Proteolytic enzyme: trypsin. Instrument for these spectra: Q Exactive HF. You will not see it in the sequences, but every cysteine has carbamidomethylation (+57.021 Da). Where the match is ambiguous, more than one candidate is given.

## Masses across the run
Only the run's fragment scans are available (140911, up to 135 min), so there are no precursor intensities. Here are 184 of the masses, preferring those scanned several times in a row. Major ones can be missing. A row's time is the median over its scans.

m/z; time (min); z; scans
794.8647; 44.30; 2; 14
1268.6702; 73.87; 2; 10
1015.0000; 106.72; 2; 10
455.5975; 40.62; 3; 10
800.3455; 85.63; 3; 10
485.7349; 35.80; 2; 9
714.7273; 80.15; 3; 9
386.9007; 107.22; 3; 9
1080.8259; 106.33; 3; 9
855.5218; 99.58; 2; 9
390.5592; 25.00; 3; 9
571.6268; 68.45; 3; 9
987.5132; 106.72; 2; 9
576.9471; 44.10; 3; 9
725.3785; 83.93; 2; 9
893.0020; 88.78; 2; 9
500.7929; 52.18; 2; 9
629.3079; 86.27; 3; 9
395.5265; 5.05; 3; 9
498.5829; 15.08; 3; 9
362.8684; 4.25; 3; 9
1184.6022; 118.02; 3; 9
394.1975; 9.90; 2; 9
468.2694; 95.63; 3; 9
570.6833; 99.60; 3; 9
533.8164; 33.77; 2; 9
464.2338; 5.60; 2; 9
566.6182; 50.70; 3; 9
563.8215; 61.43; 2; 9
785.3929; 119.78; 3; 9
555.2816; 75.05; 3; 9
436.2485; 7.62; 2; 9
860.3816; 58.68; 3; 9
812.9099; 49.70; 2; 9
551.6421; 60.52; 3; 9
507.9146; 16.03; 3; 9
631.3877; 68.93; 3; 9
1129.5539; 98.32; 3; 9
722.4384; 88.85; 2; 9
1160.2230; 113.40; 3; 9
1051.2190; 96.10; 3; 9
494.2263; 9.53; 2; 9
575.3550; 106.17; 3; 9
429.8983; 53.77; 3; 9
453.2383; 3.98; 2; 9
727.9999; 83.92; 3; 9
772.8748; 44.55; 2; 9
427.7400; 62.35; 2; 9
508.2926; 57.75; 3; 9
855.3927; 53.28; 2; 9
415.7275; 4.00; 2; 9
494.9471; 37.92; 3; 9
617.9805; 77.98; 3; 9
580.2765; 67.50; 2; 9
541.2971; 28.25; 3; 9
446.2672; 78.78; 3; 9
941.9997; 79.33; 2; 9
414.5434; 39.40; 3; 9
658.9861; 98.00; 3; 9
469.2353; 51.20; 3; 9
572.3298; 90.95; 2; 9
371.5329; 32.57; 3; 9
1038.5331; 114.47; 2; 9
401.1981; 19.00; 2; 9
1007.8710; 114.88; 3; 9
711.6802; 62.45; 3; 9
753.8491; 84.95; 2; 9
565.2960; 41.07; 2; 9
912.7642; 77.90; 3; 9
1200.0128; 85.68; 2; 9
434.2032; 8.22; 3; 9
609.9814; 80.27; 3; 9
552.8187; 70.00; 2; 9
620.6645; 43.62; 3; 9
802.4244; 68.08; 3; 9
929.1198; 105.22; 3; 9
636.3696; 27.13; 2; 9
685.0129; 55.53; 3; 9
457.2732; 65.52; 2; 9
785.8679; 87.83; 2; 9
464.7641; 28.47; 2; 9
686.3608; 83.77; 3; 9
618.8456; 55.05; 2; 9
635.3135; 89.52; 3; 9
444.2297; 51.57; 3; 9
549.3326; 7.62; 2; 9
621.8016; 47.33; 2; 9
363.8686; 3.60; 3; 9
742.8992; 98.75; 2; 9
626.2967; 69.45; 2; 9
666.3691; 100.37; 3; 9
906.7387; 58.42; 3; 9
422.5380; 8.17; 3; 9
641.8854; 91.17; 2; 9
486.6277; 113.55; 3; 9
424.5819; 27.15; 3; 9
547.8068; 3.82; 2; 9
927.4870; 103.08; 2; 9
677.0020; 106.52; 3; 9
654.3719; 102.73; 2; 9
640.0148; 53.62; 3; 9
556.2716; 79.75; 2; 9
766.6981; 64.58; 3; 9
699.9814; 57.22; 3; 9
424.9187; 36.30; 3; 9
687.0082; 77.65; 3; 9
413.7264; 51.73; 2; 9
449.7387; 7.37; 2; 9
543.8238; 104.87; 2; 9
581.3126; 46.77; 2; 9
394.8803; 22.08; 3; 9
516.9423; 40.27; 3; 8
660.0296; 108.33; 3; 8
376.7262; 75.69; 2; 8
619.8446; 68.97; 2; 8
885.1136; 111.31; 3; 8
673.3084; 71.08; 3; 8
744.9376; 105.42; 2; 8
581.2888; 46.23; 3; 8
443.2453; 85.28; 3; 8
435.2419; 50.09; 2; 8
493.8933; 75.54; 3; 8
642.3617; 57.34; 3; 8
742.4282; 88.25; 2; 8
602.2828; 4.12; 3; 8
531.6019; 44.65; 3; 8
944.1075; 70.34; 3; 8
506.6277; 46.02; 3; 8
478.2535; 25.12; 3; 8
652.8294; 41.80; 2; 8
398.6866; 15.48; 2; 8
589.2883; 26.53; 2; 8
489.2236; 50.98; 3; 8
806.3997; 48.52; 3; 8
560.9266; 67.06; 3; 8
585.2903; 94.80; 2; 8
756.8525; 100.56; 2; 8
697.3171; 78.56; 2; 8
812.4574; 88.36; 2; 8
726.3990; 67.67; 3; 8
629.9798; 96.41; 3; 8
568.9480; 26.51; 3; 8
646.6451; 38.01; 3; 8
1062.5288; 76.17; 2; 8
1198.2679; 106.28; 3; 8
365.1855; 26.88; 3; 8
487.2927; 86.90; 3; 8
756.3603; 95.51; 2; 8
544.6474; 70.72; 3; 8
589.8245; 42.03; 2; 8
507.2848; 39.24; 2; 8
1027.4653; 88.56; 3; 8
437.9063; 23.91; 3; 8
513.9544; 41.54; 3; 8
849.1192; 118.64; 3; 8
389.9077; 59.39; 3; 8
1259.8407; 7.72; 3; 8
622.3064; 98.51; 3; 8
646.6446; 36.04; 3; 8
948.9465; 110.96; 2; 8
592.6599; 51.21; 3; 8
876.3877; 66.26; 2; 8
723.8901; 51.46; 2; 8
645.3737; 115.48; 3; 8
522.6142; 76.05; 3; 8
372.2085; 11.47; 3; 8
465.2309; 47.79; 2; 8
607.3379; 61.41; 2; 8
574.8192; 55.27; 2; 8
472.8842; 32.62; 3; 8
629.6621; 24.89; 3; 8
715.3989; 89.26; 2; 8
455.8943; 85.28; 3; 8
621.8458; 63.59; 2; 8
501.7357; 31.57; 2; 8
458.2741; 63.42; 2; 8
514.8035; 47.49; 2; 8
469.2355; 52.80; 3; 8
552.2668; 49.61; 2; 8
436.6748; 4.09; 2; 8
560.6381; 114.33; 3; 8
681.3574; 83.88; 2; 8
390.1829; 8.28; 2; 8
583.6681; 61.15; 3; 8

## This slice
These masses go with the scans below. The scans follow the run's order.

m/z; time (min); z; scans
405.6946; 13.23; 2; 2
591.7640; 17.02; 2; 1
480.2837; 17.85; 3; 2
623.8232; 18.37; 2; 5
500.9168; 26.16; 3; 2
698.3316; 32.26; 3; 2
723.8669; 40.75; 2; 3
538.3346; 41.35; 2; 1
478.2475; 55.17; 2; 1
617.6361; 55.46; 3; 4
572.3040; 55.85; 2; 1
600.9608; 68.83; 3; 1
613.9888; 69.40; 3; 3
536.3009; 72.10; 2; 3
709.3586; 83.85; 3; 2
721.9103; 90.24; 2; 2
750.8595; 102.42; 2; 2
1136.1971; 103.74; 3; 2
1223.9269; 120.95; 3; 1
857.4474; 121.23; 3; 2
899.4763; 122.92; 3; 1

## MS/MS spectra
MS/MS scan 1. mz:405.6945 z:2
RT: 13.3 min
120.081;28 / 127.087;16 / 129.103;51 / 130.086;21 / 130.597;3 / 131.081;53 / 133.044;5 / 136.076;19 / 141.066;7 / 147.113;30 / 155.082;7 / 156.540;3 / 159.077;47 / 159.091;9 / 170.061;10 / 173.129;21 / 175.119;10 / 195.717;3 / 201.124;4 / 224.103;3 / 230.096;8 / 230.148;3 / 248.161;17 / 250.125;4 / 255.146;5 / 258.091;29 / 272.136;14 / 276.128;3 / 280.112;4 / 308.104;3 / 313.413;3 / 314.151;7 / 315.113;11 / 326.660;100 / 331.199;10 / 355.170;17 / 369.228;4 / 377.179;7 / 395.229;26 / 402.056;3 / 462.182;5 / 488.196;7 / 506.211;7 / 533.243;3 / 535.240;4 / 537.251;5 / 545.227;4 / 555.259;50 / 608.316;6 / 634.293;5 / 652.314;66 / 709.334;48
Likeliest peptide: TGPCFTK
Probability: 98%
Ions assigned:
| m/z | ion |
|---|---|
| 120.081 | F immonium |
| 127.087 | int GP-CO |
| 129.103 | y1-H2O+ |
| 130.086 | y1-NH3+ |
| 131.081 | a2+ |
| 133.044 | C(cam) immonium |
| 141.066 | b2-H2O+ |
| 147.113 | y1+ |
| 155.082 | int GP |
| 159.077 | b2+ |
| 230.096 | int PC-CO |
| 230.148 | y2-H2O+ |
| 248.161 | y2+ |
| 258.091 | int PC |
| 280.112 | int CF-CO |
| 308.104 | int CF |
| 315.113 | int GPC |
| 326.660 | y5++ |
| 355.170 | y6++ |
| 395.229 | y3+ |
| 462.182 | int GPCF |
| 506.211 | int PCFT |
| 537.251 | y4-H2O+ |
| 555.259 | y4+ |
| 652.314 | y5+ |
| 709.334 | y6+ |

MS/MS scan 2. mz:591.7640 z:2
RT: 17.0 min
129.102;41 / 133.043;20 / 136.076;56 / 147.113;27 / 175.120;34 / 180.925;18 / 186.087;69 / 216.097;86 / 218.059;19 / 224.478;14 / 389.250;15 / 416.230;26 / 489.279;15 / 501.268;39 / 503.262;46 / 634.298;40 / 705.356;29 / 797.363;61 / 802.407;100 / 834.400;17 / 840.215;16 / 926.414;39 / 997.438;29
Likeliest peptide: ANAEYMSPSGR
Probability: 99%
Ions assigned:
| m/z | ion |
|---|---|
| 136.076 | Y immonium |
| 175.120 | y1+ |
| 186.087 | b2+ |
| 416.230 | y4+ |
| 503.262 | y5+ |
| 634.298 | y6+ |
| 797.363 | y7+ |
| 926.414 | y8+ |
| 997.438 | y9+ |

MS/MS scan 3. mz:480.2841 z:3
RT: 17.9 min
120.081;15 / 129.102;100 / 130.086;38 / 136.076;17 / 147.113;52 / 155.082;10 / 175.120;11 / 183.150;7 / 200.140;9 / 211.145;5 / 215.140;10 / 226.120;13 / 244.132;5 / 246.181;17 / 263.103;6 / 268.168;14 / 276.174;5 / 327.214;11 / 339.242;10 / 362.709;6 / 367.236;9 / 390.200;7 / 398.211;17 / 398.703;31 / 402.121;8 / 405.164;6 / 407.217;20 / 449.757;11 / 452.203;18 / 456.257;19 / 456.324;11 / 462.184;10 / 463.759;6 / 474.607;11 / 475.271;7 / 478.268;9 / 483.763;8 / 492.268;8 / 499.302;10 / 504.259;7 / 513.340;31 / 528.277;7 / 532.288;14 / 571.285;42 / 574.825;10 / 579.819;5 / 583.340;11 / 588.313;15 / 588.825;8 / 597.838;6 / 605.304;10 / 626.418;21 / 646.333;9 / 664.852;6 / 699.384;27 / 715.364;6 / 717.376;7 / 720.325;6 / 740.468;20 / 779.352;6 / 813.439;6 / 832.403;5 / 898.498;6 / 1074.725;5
Likeliest peptide: RAVEDKNLGPLVK
Probability: 99%
Ions assigned:
| m/z | ion |
|---|---|
| 129.102 | y1-H2O+ |
| 130.086 | y1-NH3+ |
| 147.113 | y1+ |
| 155.082 | int GP |
| 183.150 | int PL-CO |
| 211.145 | int PL |
| 244.132 | int DK |
| 246.181 | y2+ |
| 268.168 | int LGP |
| 327.214 | b3+ |
| 367.236 | int GPLV |
| 398.211 | b7-H2O++ |
| 398.703 | b7-NH3++ |
| 407.217 | b7++ |
| 456.257 | b4+ |
| 456.324 | y4+ |
| 463.759 | b8++ |
| 474.607 | precursor-NH3+++ |
| 492.268 | b9++ |
| 513.340 | y5+ |
| 532.288 | b10-NH3++ |
| 571.285 | b5+ |
| 588.825 | b11-NH3++ |
| 597.838 | y11-NH3++ |
| 626.418 | y6+ |
| 699.384 | b6+ |
| 740.468 | y7+ |

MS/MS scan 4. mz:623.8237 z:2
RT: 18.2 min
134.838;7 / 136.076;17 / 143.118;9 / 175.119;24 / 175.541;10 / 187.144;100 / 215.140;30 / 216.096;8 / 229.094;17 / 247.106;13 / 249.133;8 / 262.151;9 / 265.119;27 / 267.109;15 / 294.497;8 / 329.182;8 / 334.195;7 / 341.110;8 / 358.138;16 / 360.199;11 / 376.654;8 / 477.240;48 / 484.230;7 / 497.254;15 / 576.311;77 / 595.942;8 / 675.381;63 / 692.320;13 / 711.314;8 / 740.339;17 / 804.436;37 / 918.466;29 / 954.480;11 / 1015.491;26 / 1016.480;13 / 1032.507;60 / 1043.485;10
Likeliest peptide: TLNNEVVSQSR
Probability: 99%
Ions assigned:
| m/z | ion |
|---|---|
| 175.119 | y1+ |
| 187.144 | a2+ |
| 215.140 | b2+ |
| 216.096 | int SQ |
| 229.094 | int NN |
| 262.151 | y2+ |
| 329.182 | b3+ |
| 358.138 | int NNE |
| 477.240 | y4+ |
| 576.311 | y5+ |
| 675.381 | y6+ |
| 918.466 | y8+ |
| 1015.491 | y9-NH3+ |
| 1032.507 | y9+ |

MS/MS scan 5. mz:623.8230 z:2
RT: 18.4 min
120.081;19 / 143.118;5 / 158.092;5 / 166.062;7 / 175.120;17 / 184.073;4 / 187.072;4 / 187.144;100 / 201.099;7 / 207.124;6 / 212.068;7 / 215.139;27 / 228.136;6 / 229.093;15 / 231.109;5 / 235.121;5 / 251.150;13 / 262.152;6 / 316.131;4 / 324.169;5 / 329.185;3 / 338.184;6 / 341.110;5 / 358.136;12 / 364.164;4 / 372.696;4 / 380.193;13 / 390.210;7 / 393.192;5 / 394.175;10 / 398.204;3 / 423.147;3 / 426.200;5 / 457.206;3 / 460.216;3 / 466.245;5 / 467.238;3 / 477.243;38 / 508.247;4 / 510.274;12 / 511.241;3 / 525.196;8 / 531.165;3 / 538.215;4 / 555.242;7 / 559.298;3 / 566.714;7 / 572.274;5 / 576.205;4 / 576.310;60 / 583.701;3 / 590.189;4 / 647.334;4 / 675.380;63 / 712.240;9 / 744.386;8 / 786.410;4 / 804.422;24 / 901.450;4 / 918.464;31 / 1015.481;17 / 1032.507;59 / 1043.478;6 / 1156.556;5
The same precursor as scan 4 and at about the same time. Shared peaks include that scan's b3+, y1+, y2+, y4+, y5+, y6+, y8+ and y9+.
Likeliest peptide: TLNNEVVSQSR
Probability: 99%
Ions assigned:
| m/z | ion |
|---|---|
| 158.092 | y1-NH3+ |
| 175.120 | y1+ |
| 187.144 | a2+ |
| 201.099 | int NN-CO |
| 215.139 | b2+ |
| 228.136 | int LN |
| 229.093 | int NN |
| 262.152 | y2+ |
| 329.185 | b3+ |
| 358.136 | int NNE |
| 390.210 | y3+ |
| 426.200 | b4-NH3+ |
| 457.206 | int NNEV |
| 460.216 | y4-NH3+ |
| 477.243 | y4+ |
| 508.247 | y9-NH3++ |
| 555.242 | b5-NH3+ |
| 572.274 | b5+ |
| 576.310 | y5+ |
| 675.380 | y6+ |
| 786.410 | y7-H2O+ |
| 804.422 | y7+ |
| 918.464 | y8+ |
| 1015.481 | y9-NH3+ |
| 1032.507 | y9+ |

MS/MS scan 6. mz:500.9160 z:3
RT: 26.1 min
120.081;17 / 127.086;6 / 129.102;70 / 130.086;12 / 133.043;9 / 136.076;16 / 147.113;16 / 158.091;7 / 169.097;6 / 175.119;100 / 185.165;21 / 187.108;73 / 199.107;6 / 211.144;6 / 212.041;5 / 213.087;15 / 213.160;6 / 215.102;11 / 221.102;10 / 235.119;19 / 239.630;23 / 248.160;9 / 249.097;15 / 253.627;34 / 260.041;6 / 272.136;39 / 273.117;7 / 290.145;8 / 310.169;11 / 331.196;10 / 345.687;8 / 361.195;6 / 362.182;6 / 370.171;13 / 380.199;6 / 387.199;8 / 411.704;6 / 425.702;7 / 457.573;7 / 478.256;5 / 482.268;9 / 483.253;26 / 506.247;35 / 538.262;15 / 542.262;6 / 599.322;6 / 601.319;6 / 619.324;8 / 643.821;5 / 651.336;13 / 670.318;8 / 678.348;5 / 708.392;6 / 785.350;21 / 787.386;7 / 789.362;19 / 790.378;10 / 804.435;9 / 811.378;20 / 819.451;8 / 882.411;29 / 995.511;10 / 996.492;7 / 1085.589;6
Likeliest peptide: RDPHLACIAYER
Probability: 99%
Ions assigned:
| m/z | ion |
|---|---|
| 133.043 | C(cam) immonium |
| 136.076 | Y immonium |
| 158.091 | y1-NH3+ |
| 175.119 | y1+ |
| 253.627 | b4++ |
| 272.136 | b2+ |
| 310.169 | b5++ |
| 345.687 | b6++ |
| 425.702 | b7++ |
| 506.247 | b4+ |
| 538.262 | y4+ |
| 601.319 | b5-H2O+ |
| 619.324 | b5+ |
| 811.378 | y6+ |
| 882.411 | y7+ |

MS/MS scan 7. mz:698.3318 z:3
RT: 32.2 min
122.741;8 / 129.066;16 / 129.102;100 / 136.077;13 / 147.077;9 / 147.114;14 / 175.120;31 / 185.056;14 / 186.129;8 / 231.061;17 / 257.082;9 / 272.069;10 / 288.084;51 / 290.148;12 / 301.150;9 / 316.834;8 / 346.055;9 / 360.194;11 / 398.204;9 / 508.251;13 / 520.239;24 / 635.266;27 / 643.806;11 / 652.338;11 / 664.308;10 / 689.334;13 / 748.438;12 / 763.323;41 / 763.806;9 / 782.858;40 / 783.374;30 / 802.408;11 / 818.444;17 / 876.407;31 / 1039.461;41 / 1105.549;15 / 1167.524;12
Likeliest peptide: DDGLKPGDKQYLQDTEDR
Probability: 99%
Ions assigned:
| m/z | ion |
|---|---|
| 136.077 | Y immonium |
| 175.120 | y1+ |
| 231.061 | b2+ |
| 288.084 | b3+ |
| 290.148 | y2+ |
| 301.150 | int GDK |
| 398.204 | int KPGD |
| 520.239 | y4+ |
| 635.266 | y5+ |
| 763.323 | y6+ |
| 782.858 | y13++ |
| 876.407 | y7+ |
| 1039.461 | y8+ |
| 1167.524 | y9+ |

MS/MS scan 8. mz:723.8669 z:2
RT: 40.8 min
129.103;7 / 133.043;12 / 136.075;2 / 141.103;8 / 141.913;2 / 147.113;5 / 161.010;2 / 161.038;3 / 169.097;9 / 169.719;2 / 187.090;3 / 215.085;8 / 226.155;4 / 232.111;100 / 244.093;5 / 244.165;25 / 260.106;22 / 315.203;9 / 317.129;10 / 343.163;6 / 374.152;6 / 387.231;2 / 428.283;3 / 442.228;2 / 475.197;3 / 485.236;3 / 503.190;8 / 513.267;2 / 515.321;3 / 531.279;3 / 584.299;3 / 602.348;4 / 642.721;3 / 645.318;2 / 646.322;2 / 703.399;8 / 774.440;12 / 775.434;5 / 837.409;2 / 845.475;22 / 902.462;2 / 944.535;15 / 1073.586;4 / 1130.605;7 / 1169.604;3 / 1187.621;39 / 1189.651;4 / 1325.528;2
Likeliest peptide: no reliable match

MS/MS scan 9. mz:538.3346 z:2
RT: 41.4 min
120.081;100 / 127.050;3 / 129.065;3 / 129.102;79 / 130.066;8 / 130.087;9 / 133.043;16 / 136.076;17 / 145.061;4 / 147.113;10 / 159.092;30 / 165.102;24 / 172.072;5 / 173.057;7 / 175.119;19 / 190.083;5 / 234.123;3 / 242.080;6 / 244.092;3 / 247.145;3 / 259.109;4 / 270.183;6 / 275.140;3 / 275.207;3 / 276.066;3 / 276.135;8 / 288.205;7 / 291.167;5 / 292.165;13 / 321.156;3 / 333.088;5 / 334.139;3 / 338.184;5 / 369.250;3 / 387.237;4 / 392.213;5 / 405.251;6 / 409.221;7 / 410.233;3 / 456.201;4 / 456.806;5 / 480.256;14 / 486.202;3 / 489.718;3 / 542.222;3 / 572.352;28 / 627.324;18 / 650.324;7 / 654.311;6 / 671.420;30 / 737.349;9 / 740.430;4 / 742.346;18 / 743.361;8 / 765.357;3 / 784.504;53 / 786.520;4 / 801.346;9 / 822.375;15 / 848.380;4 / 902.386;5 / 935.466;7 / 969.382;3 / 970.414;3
Likeliest peptide: YKLVGGLAVR
Probability: 99%
Ions assigned:
| m/z | ion |
|---|---|
| 136.076 | Y immonium |
| 175.119 | y1+ |
| 270.183 | int LVG |
| 275.140 | b2-NH3+ |
| 292.165 | b2+ |
| 387.237 | b3-H2O+ |
| 405.251 | b3+ |
| 456.806 | y9++ |
| 572.352 | y6+ |
| 671.420 | y7+ |
| 784.504 | y8+ |

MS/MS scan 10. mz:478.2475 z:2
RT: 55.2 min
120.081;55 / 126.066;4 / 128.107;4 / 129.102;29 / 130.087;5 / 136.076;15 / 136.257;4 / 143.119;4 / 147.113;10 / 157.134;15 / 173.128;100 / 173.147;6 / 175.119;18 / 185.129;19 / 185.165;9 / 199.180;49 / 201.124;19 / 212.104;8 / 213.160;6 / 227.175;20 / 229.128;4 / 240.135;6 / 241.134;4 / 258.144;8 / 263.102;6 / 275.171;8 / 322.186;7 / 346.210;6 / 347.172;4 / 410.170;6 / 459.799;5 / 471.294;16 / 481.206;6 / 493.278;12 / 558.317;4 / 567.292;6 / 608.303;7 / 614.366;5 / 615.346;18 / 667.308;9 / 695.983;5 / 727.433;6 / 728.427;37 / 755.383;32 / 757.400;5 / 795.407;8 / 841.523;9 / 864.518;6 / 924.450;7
Likeliest peptide: TVFDFAQK
Probability: 95%
Ions assigned:
| m/z | ion |
|---|---|
| 120.081 | F immonium |
| 129.102 | y1-H2O+ |
| 130.087 | y1-NH3+ |
| 147.113 | y1+ |
| 173.128 | a2+ |
| 201.124 | b2+ |
| 258.144 | y2-NH3+ |
| 275.171 | y2+ |
| 346.210 | y3+ |
| 347.172 | int FAQ |
| 410.170 | int FDF |
| 481.206 | int FDFA |
| 493.278 | y4+ |
| 608.303 | y5+ |

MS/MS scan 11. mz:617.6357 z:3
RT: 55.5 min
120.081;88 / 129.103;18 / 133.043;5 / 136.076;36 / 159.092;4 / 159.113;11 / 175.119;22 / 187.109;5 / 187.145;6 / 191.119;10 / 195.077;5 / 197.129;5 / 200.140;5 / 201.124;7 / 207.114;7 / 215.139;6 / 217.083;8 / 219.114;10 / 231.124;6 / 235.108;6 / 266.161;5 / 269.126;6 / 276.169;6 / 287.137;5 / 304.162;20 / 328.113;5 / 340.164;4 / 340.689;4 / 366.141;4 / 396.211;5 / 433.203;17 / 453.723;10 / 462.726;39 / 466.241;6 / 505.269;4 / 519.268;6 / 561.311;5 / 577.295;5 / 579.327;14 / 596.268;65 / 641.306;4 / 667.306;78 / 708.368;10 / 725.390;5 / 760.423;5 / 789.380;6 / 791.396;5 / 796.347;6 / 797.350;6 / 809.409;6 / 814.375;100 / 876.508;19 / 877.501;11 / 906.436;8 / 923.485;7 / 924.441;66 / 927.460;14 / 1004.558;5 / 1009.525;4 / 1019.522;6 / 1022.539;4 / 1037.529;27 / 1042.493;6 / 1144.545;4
Likeliest peptide: KHEAIETDIFAYEER
Probability: 99%
Ions assigned:
| m/z | ion |
|---|---|
| 120.081 | F immonium |
| 136.076 | Y immonium |
| 175.119 | y1+ |
| 191.119 | int FA-CO |
| 207.114 | int AY-CO |
| 217.083 | int TD |
| 219.114 | int FA |
| 235.108 | int AY |
| 266.161 | b2+ |
| 287.137 | y2-NH3+ |
| 304.162 | y2+ |
| 396.211 | b7-H2O++ |
| 433.203 | y3+ |
| 453.723 | b8-H2O++ |
| 462.726 | b8++ |
| 466.241 | b4+ |
| 519.268 | b9++ |
| 561.311 | b5-H2O+ |
| 579.327 | b5+ |
| 596.268 | y4+ |
| 667.306 | y5+ |
| 708.368 | b6+ |
| 797.350 | y6-NH3+ |
| 809.409 | b7+ |
| 814.375 | y6+ |
| 906.436 | b8-H2O+ |
| 924.441 | b8+ |
| 927.460 | y7+ |
| 1019.522 | b9-H2O+ |
| 1037.529 | b9+ |
| 1042.493 | y8+ |

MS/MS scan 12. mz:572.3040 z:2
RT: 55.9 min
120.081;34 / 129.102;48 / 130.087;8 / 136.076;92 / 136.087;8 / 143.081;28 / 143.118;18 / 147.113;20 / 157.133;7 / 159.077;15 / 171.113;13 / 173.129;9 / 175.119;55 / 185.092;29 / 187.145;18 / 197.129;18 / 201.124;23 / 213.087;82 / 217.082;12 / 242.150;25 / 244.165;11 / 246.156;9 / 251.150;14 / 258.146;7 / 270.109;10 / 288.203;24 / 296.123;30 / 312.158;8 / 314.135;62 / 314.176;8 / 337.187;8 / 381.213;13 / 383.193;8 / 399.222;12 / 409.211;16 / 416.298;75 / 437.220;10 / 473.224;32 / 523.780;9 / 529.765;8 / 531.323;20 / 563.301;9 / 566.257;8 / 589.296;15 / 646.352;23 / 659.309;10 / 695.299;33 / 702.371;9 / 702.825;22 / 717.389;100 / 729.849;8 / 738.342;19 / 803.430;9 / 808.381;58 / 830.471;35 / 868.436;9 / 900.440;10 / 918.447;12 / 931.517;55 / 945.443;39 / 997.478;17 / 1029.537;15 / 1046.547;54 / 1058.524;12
Likeliest peptide: PDTIADDIRK
Probability: 99%
Ions assigned:
| m/z | ion |
|---|---|
| 129.102 | y1-H2O+ |
| 130.087 | y1-NH3+ |
| 147.113 | y1+ |
| 185.092 | a2+ |
| 213.087 | b2+ |
| 217.082 | int DT |
| 296.123 | b3-H2O+ |
| 314.135 | b3+ |
| 409.211 | b4-H2O+ |
| 416.298 | y3+ |
| 523.780 | y9++ |
| 531.323 | y4+ |
| 563.301 | precursor-H2O++ |
| 646.352 | y5+ |
| 717.389 | y6+ |
| 830.471 | y7+ |
| 931.517 | y8+ |
| 1046.547 | y9+ |

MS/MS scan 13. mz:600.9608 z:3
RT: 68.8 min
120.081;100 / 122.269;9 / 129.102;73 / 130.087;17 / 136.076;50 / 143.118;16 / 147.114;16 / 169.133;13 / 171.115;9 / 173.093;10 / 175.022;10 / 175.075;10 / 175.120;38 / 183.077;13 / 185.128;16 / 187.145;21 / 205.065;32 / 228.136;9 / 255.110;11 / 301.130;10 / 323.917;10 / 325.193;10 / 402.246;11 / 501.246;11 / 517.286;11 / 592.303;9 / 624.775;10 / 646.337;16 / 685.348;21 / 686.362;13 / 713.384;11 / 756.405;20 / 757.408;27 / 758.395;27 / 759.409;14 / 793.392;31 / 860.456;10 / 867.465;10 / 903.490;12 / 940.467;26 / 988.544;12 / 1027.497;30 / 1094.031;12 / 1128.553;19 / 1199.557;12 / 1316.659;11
Likeliest peptide: M[Oxidation]GNLGLATSFFNDKNR
Probability: 99%
Ions assigned:
| m/z | ion |
|---|---|
| 120.081 | F immonium |
| 175.120 | y1+ |
| 205.065 | b2+ |
| 255.110 | b3-CH4SO+ |
| 646.337 | y5+ |
| 685.348 | y12++ |
| 793.392 | y6+ |
| 940.467 | y7+ |
| 1027.497 | y8+ |
| 1128.553 | y9+ |

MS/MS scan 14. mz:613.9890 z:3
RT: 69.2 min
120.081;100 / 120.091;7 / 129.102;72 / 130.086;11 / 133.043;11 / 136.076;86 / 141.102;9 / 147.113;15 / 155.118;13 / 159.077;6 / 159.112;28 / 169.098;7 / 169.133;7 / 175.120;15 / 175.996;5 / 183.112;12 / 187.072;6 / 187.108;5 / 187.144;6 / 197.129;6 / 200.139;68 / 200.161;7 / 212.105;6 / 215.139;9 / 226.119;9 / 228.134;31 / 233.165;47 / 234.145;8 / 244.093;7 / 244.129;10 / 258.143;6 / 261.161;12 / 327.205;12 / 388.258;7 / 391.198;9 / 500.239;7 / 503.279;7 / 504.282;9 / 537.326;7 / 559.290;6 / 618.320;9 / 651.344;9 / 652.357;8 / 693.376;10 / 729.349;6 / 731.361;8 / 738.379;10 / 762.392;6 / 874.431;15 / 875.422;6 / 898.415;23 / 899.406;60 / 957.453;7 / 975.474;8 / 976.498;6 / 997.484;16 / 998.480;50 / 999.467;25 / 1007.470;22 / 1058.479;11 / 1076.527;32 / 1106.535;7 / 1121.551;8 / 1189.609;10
Likeliest peptide: IFFDKITTGAQDDLQK
Probability: 99%
Ions assigned:
| m/z | ion |
|---|---|
| 120.081 | F immonium |
| 129.102 | y1-H2O+ |
| 130.086 | y1-NH3+ |
| 147.113 | y1+ |
| 233.165 | a2+ |
| 258.143 | y2-NH3+ |
| 261.161 | b2+ |
| 388.258 | y3+ |
| 391.198 | int FDK |
| 503.279 | y4+ |
| 504.282 | int FDKI |
| 618.320 | y5+ |
| 651.344 | b5+ |
| 729.349 | y6-NH3+ |
| 874.431 | y8+ |
| 957.453 | y9-H2O+ |
| 975.474 | y9+ |
| 1076.527 | y10+ |
| 1189.609 | y11+ |
Apparently also in the isolation window: NLVCSDLFTR, 2+, precursor 612.81. Ions: y1+ 175.120, b2+ 228.134, b3+ 327.205, y6+ 738.379, y7+ 898.415, y8+ 997.484

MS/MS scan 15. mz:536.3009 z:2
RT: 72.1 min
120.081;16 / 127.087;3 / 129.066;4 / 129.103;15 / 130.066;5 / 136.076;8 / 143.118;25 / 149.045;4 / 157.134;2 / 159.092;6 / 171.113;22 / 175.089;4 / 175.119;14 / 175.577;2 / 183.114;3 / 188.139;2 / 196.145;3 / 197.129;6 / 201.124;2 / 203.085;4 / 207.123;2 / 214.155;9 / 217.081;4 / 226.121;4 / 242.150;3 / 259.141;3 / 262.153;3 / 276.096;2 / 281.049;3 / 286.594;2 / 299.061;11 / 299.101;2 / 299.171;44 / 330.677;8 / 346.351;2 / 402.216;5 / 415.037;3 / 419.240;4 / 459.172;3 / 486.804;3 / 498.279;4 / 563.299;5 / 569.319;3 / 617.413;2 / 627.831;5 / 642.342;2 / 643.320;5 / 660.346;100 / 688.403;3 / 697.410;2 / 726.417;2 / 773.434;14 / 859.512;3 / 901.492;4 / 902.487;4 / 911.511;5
Likeliest peptide: GIQIPGSPFR
Probability: 99%
Ions assigned:
| m/z | ion |
|---|---|
| 120.081 | F immonium |
| 143.118 | a2+ |
| 171.113 | b2+ |
| 175.119 | y1+ |
| 214.155 | int IQ-CO |
| 242.150 | int IQ |
| 299.171 | b3+ |
| 330.677 | y6++ |
| 402.216 | y3-NH3+ |
| 419.240 | y3+ |
| 563.299 | y5+ |
| 642.342 | y6-H2O+ |
| 643.320 | y6-NH3+ |
| 660.346 | y6+ |
| 773.434 | y7+ |
| 901.492 | y8+ |

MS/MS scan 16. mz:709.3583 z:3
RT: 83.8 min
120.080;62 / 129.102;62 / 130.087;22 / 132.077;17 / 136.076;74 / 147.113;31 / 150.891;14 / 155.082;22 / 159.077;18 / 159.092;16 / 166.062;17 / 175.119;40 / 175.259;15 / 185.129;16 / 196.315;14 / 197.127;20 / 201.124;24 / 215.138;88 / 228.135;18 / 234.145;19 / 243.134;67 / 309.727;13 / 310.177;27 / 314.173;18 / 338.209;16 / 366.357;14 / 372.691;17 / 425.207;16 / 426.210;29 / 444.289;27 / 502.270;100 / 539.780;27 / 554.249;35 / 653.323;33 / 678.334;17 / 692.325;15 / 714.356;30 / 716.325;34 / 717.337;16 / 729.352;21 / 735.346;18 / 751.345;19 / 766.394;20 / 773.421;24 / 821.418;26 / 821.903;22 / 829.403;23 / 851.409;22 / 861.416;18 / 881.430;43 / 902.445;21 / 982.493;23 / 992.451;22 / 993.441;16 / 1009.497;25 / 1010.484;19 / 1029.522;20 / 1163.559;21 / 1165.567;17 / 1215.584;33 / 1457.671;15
Likeliest peptide: ELIEAINQGESIIHDTESK
Probability: 99%
Ions assigned:
| m/z | ion |
|---|---|
| 129.102 | y1-H2O+ |
| 130.087 | y1-NH3+ |
| 147.113 | y1+ |
| 215.138 | a2+ |
| 234.145 | y2+ |
| 243.134 | b2+ |
| 314.173 | int IEA |
| 338.209 | b3-H2O+ |
| 716.325 | y6+ |
| 729.352 | y13++ |
| 766.394 | b7-NH3+ |
| 821.418 | y15++ |
| 829.403 | y7+ |
| 1029.522 | y9+ |
| 1215.584 | y11+ |
| 1457.671 | y13+ |

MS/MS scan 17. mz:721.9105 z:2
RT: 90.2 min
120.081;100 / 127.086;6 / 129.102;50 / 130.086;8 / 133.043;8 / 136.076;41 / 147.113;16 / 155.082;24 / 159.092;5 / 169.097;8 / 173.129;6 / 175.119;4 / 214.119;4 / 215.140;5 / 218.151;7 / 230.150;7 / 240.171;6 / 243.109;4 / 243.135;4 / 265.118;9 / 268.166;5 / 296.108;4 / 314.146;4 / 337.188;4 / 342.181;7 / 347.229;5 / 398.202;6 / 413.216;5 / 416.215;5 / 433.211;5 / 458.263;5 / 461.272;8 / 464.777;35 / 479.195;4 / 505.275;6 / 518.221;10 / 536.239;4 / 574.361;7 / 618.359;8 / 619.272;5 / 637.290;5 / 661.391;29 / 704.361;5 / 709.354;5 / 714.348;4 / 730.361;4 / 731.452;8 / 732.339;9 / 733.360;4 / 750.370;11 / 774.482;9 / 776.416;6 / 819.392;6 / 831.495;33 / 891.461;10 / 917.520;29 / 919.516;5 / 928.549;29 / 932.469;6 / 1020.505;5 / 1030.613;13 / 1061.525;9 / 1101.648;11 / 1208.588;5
Likeliest peptide: VNQAIWLLTTGAR
Probability: 90%
Ions assigned:
| m/z | ion |
|---|---|
| 159.092 | W immonium |
| 175.119 | y1+ |
| 214.119 | b2+ |
| 342.181 | b3+ |
| 413.216 | b4+ |
| 505.275 | y5+ |
| 618.359 | y6+ |
| 731.452 | y7+ |
| 917.520 | y8+ |
| 1030.613 | y9+ |
| 1101.648 | y10+ |

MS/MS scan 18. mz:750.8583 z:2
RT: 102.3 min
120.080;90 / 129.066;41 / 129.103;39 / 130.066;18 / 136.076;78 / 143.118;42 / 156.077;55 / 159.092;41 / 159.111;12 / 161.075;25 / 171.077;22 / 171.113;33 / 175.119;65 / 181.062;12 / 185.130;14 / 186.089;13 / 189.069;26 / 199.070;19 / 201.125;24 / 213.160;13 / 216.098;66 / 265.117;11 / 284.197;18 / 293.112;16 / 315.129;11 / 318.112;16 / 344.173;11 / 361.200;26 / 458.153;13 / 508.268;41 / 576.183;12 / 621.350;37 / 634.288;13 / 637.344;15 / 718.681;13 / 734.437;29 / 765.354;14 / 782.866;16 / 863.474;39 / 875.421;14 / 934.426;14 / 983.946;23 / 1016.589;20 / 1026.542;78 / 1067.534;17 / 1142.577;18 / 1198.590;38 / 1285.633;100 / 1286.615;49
Likeliest peptide: TNSGDYELLFWR
Probability: 99%
Ions assigned:
| m/z | ion |
|---|---|
| 120.080 | F immonium |
| 136.076 | Y immonium |
| 159.092 | W immonium |
| 175.119 | y1+ |
| 199.070 | b2-NH3+ |
| 216.098 | b2+ |
| 265.117 | int YE-CO |
| 293.112 | int YE |
| 344.173 | y2-NH3+ |
| 361.200 | y2+ |
| 458.153 | b5-NH3+ |
| 508.268 | y3+ |
| 621.350 | y4+ |
| 734.437 | y5+ |
| 863.474 | y6+ |
| 1026.542 | y7+ |
| 1198.590 | y9+ |
| 1285.633 | y10+ |

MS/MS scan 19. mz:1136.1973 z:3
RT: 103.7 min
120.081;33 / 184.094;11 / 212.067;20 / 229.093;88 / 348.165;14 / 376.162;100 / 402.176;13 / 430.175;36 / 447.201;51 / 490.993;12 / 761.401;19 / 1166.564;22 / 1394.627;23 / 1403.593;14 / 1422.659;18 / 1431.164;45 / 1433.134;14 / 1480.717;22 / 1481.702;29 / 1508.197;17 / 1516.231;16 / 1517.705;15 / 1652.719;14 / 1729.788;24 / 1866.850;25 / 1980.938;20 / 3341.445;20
Likeliest peptide: NNFAVGFTSNDFILHTYANDGAEFGGSLYHK
Probability: 90%
Ions assigned:
| m/z | ion |
|---|---|
| 120.081 | F immonium |
| 212.067 | b2-NH3+ |
| 229.093 | b2+ |
| 348.165 | a3+ |
| 376.162 | b3+ |
| 402.176 | int HTY |
| 430.175 | b4-NH3+ |
| 447.201 | b4+ |
| 761.401 | y7+ |
| 1394.627 | y13+ |
| 1422.659 | y26-NH3++ |
| 1431.164 | y26++ |
| 1480.717 | y27++ |
| 1516.231 | y28++ |
| 1729.788 | y16+ |
| 1866.850 | y17+ |

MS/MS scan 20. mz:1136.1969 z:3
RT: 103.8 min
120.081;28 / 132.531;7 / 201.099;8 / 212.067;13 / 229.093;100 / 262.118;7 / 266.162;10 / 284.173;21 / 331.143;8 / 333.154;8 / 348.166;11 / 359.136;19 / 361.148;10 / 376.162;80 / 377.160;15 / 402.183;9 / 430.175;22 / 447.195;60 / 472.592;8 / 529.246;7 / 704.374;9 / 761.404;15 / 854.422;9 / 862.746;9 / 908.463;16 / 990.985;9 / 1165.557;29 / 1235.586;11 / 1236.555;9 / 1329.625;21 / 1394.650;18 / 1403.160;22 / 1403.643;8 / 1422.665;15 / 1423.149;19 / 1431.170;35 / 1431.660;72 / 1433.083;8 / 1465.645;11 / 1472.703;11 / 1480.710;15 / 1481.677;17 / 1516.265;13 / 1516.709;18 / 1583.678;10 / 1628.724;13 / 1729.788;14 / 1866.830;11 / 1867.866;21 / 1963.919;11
Same precursor as scan 19 and at about the same time. Shared peaks include that scan's b3+, b4+, y7+, y13+, y16+, y17+, y26++ and y27++.
Likeliest peptide: NNFAVGFTSNDFILHTYANDGAEFGGSLYHK
Probability: 90%
Ions assigned:
| m/z | ion |
|---|---|
| 120.081 | F immonium |
| 201.099 | a2+ |
| 212.067 | b2-NH3+ |
| 229.093 | b2+ |
| 262.118 | int NF |
| 266.162 | y2-H2O+ |
| 284.173 | y2+ |
| 333.154 | int NFA |
| 348.166 | a3+ |
| 359.136 | b3-NH3+ |
| 376.162 | b3+ |
| 430.175 | b4-NH3+ |
| 447.195 | b4+ |
| 529.246 | b5-NH3+ |
| 704.374 | y6+ |
| 761.404 | y7+ |
| 908.463 | y8+ |
| 1165.557 | y11+ |
| 1394.650 | y13+ |
| 1422.665 | y26-NH3++ |
| 1431.170 | y26++ |
| 1431.660 | y26++ 13C |
| 1465.645 | y14+ |
| 1480.710 | y27++ |
| 1628.724 | y15+ |
| 1729.788 | y16+ |
| 1866.830 | y17+ |

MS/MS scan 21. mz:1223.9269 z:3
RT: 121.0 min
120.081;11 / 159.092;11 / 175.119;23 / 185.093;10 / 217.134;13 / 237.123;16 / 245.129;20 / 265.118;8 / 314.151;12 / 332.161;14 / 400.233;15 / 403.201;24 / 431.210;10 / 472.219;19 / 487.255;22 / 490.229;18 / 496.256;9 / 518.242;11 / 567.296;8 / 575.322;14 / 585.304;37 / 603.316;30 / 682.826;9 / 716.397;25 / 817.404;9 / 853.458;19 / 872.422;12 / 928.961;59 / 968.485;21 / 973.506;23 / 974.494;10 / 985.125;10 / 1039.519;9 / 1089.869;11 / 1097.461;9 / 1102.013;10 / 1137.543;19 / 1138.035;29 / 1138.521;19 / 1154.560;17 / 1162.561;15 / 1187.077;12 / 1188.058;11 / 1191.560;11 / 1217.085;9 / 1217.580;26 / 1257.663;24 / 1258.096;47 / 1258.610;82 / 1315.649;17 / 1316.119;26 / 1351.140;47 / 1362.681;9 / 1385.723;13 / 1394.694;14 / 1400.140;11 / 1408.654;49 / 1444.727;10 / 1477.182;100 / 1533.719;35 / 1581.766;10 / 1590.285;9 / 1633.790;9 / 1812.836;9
Likeliest peptide: TYPFWSVGAQVVTLNMQTDDKPMFYNEALFR picked at isotope +1
Probability: 45%
Could also be: anything else [55%]
Ions assigned:
| m/z | ion |
|---|---|
| 120.081 | F immonium |
| 159.092 | W immonium |
| 175.119 | y1+ |
| 237.123 | a2+ |
| 265.118 | b2+ |
| 1137.543 | b10+ |
| 1191.560 | b21++ |
| 1217.085 | y20++ |
| 1217.580 | precursor-H2O+++ |
| 1258.096 | y21-NH3++ |
| 1394.694 | y24++ |

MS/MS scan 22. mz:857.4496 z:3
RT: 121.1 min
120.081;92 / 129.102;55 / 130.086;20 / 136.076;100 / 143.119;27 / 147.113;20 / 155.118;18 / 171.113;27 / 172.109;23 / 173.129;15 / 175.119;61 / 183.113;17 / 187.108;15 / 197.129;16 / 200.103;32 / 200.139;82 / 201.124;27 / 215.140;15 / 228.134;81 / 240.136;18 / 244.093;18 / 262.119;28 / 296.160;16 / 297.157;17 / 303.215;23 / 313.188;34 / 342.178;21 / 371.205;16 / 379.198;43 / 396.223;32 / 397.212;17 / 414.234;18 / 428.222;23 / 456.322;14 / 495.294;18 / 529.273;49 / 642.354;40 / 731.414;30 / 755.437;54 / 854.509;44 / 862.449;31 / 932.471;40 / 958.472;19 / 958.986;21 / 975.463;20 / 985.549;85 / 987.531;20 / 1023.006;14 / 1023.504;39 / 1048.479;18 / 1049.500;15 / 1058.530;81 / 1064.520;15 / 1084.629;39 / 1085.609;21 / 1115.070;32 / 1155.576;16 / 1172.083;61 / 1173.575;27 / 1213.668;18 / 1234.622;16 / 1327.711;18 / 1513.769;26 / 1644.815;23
Likeliest peptide: not identified

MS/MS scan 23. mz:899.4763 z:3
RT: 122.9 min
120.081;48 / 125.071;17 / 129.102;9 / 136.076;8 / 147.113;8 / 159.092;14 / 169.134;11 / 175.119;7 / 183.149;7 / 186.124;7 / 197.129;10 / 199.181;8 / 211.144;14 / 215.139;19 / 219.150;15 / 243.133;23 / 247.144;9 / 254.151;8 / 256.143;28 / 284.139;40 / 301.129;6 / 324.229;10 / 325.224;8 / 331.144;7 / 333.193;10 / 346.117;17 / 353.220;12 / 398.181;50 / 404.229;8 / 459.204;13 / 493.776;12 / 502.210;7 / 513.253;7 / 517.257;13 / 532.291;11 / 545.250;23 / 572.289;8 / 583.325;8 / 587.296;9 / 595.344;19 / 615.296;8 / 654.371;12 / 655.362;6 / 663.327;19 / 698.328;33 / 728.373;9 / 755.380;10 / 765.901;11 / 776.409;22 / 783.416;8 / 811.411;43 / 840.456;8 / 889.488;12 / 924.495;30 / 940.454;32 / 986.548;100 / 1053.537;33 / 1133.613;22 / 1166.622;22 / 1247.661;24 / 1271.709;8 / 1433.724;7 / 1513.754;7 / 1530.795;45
Likeliest peptide: LEPVGVCGQIIPWNFPLLMQAWK
Probability: 99%
Ions assigned:
| m/z | ion |
|---|---|
| 120.081 | F immonium |
| 129.102 | y1-H2O+ |
| 147.113 | y1+ |
| 159.092 | W immonium |
| 169.134 | int PV-CO |
| 183.149 | int IP-CO |
| 197.129 | int PV |
| 211.144 | int IP |
| 215.139 | a2+ |
| 243.133 | b2+ |
| 254.151 | int PVG |
| 256.143 | int PW-CO |
| 284.139 | int PW |
| 301.129 | int WN |
| 324.229 | int IIP |
| 331.144 | int MQA |
| 333.193 | y2+ |
| 346.117 | int CGQ |
| 353.220 | int PVGV |
| 398.181 | int PWN |
| 404.229 | y3+ |
| 459.204 | int CGQI |
| 493.776 | y8++ |
| 532.291 | y4+ |
| 545.250 | int PWNF |
| 583.325 | int PLLMQ |
| 595.344 | b6+ |
| 663.327 | y5+ |
| 755.380 | b7+ |
| 765.901 | y12++ |
| 776.409 | y6+ |
| 889.488 | y7+ |
| 940.454 | b9+ |
| 986.548 | y8+ |
| 1053.537 | b10+ |
| 1133.613 | y9+ |
| 1166.622 | b11+ |
| 1247.661 | y10+ |
| 1433.724 | y11+ |
| 1513.754 | y12-NH3+ |
| 1530.795 | y12+ |

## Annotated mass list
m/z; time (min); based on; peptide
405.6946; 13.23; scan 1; TGPCFTK
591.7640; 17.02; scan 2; ANAEYMSPSGR
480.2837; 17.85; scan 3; RAVEDKNLGPLVK
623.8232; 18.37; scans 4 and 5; TLNNEVVSQSR
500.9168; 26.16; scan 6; RDPHLACIAYER
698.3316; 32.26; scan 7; DDGLKPGDKQYLQDTEDR
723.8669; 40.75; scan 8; unknown
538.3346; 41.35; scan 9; YKLVGGLAVR
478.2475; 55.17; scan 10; TVFDFAQK
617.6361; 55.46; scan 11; KHEAIETDIFAYEER
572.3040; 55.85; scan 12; PDTIADDIRK
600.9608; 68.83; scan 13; M[Oxidation]GNLGLATSFFNDKNR
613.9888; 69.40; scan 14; IFFDKITTGAQDDLQK
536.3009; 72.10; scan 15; GIQIPGSPFR
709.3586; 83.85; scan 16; ELIEAINQGESIIHDTESK
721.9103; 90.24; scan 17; VNQAIWLLTTGAR
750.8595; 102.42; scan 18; TNSGDYELLFWR
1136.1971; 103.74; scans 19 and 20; NNFAVGFTSNDFILHTYANDGAEFGGSLYHK
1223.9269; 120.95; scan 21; TYPFWSVGAQVVTLNMQTDDKPMFYNEALFR picked at isotope +1 (only a guess)
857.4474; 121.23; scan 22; unknown
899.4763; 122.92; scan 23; LEPVGVCGQIIPWNFPLLMQAWK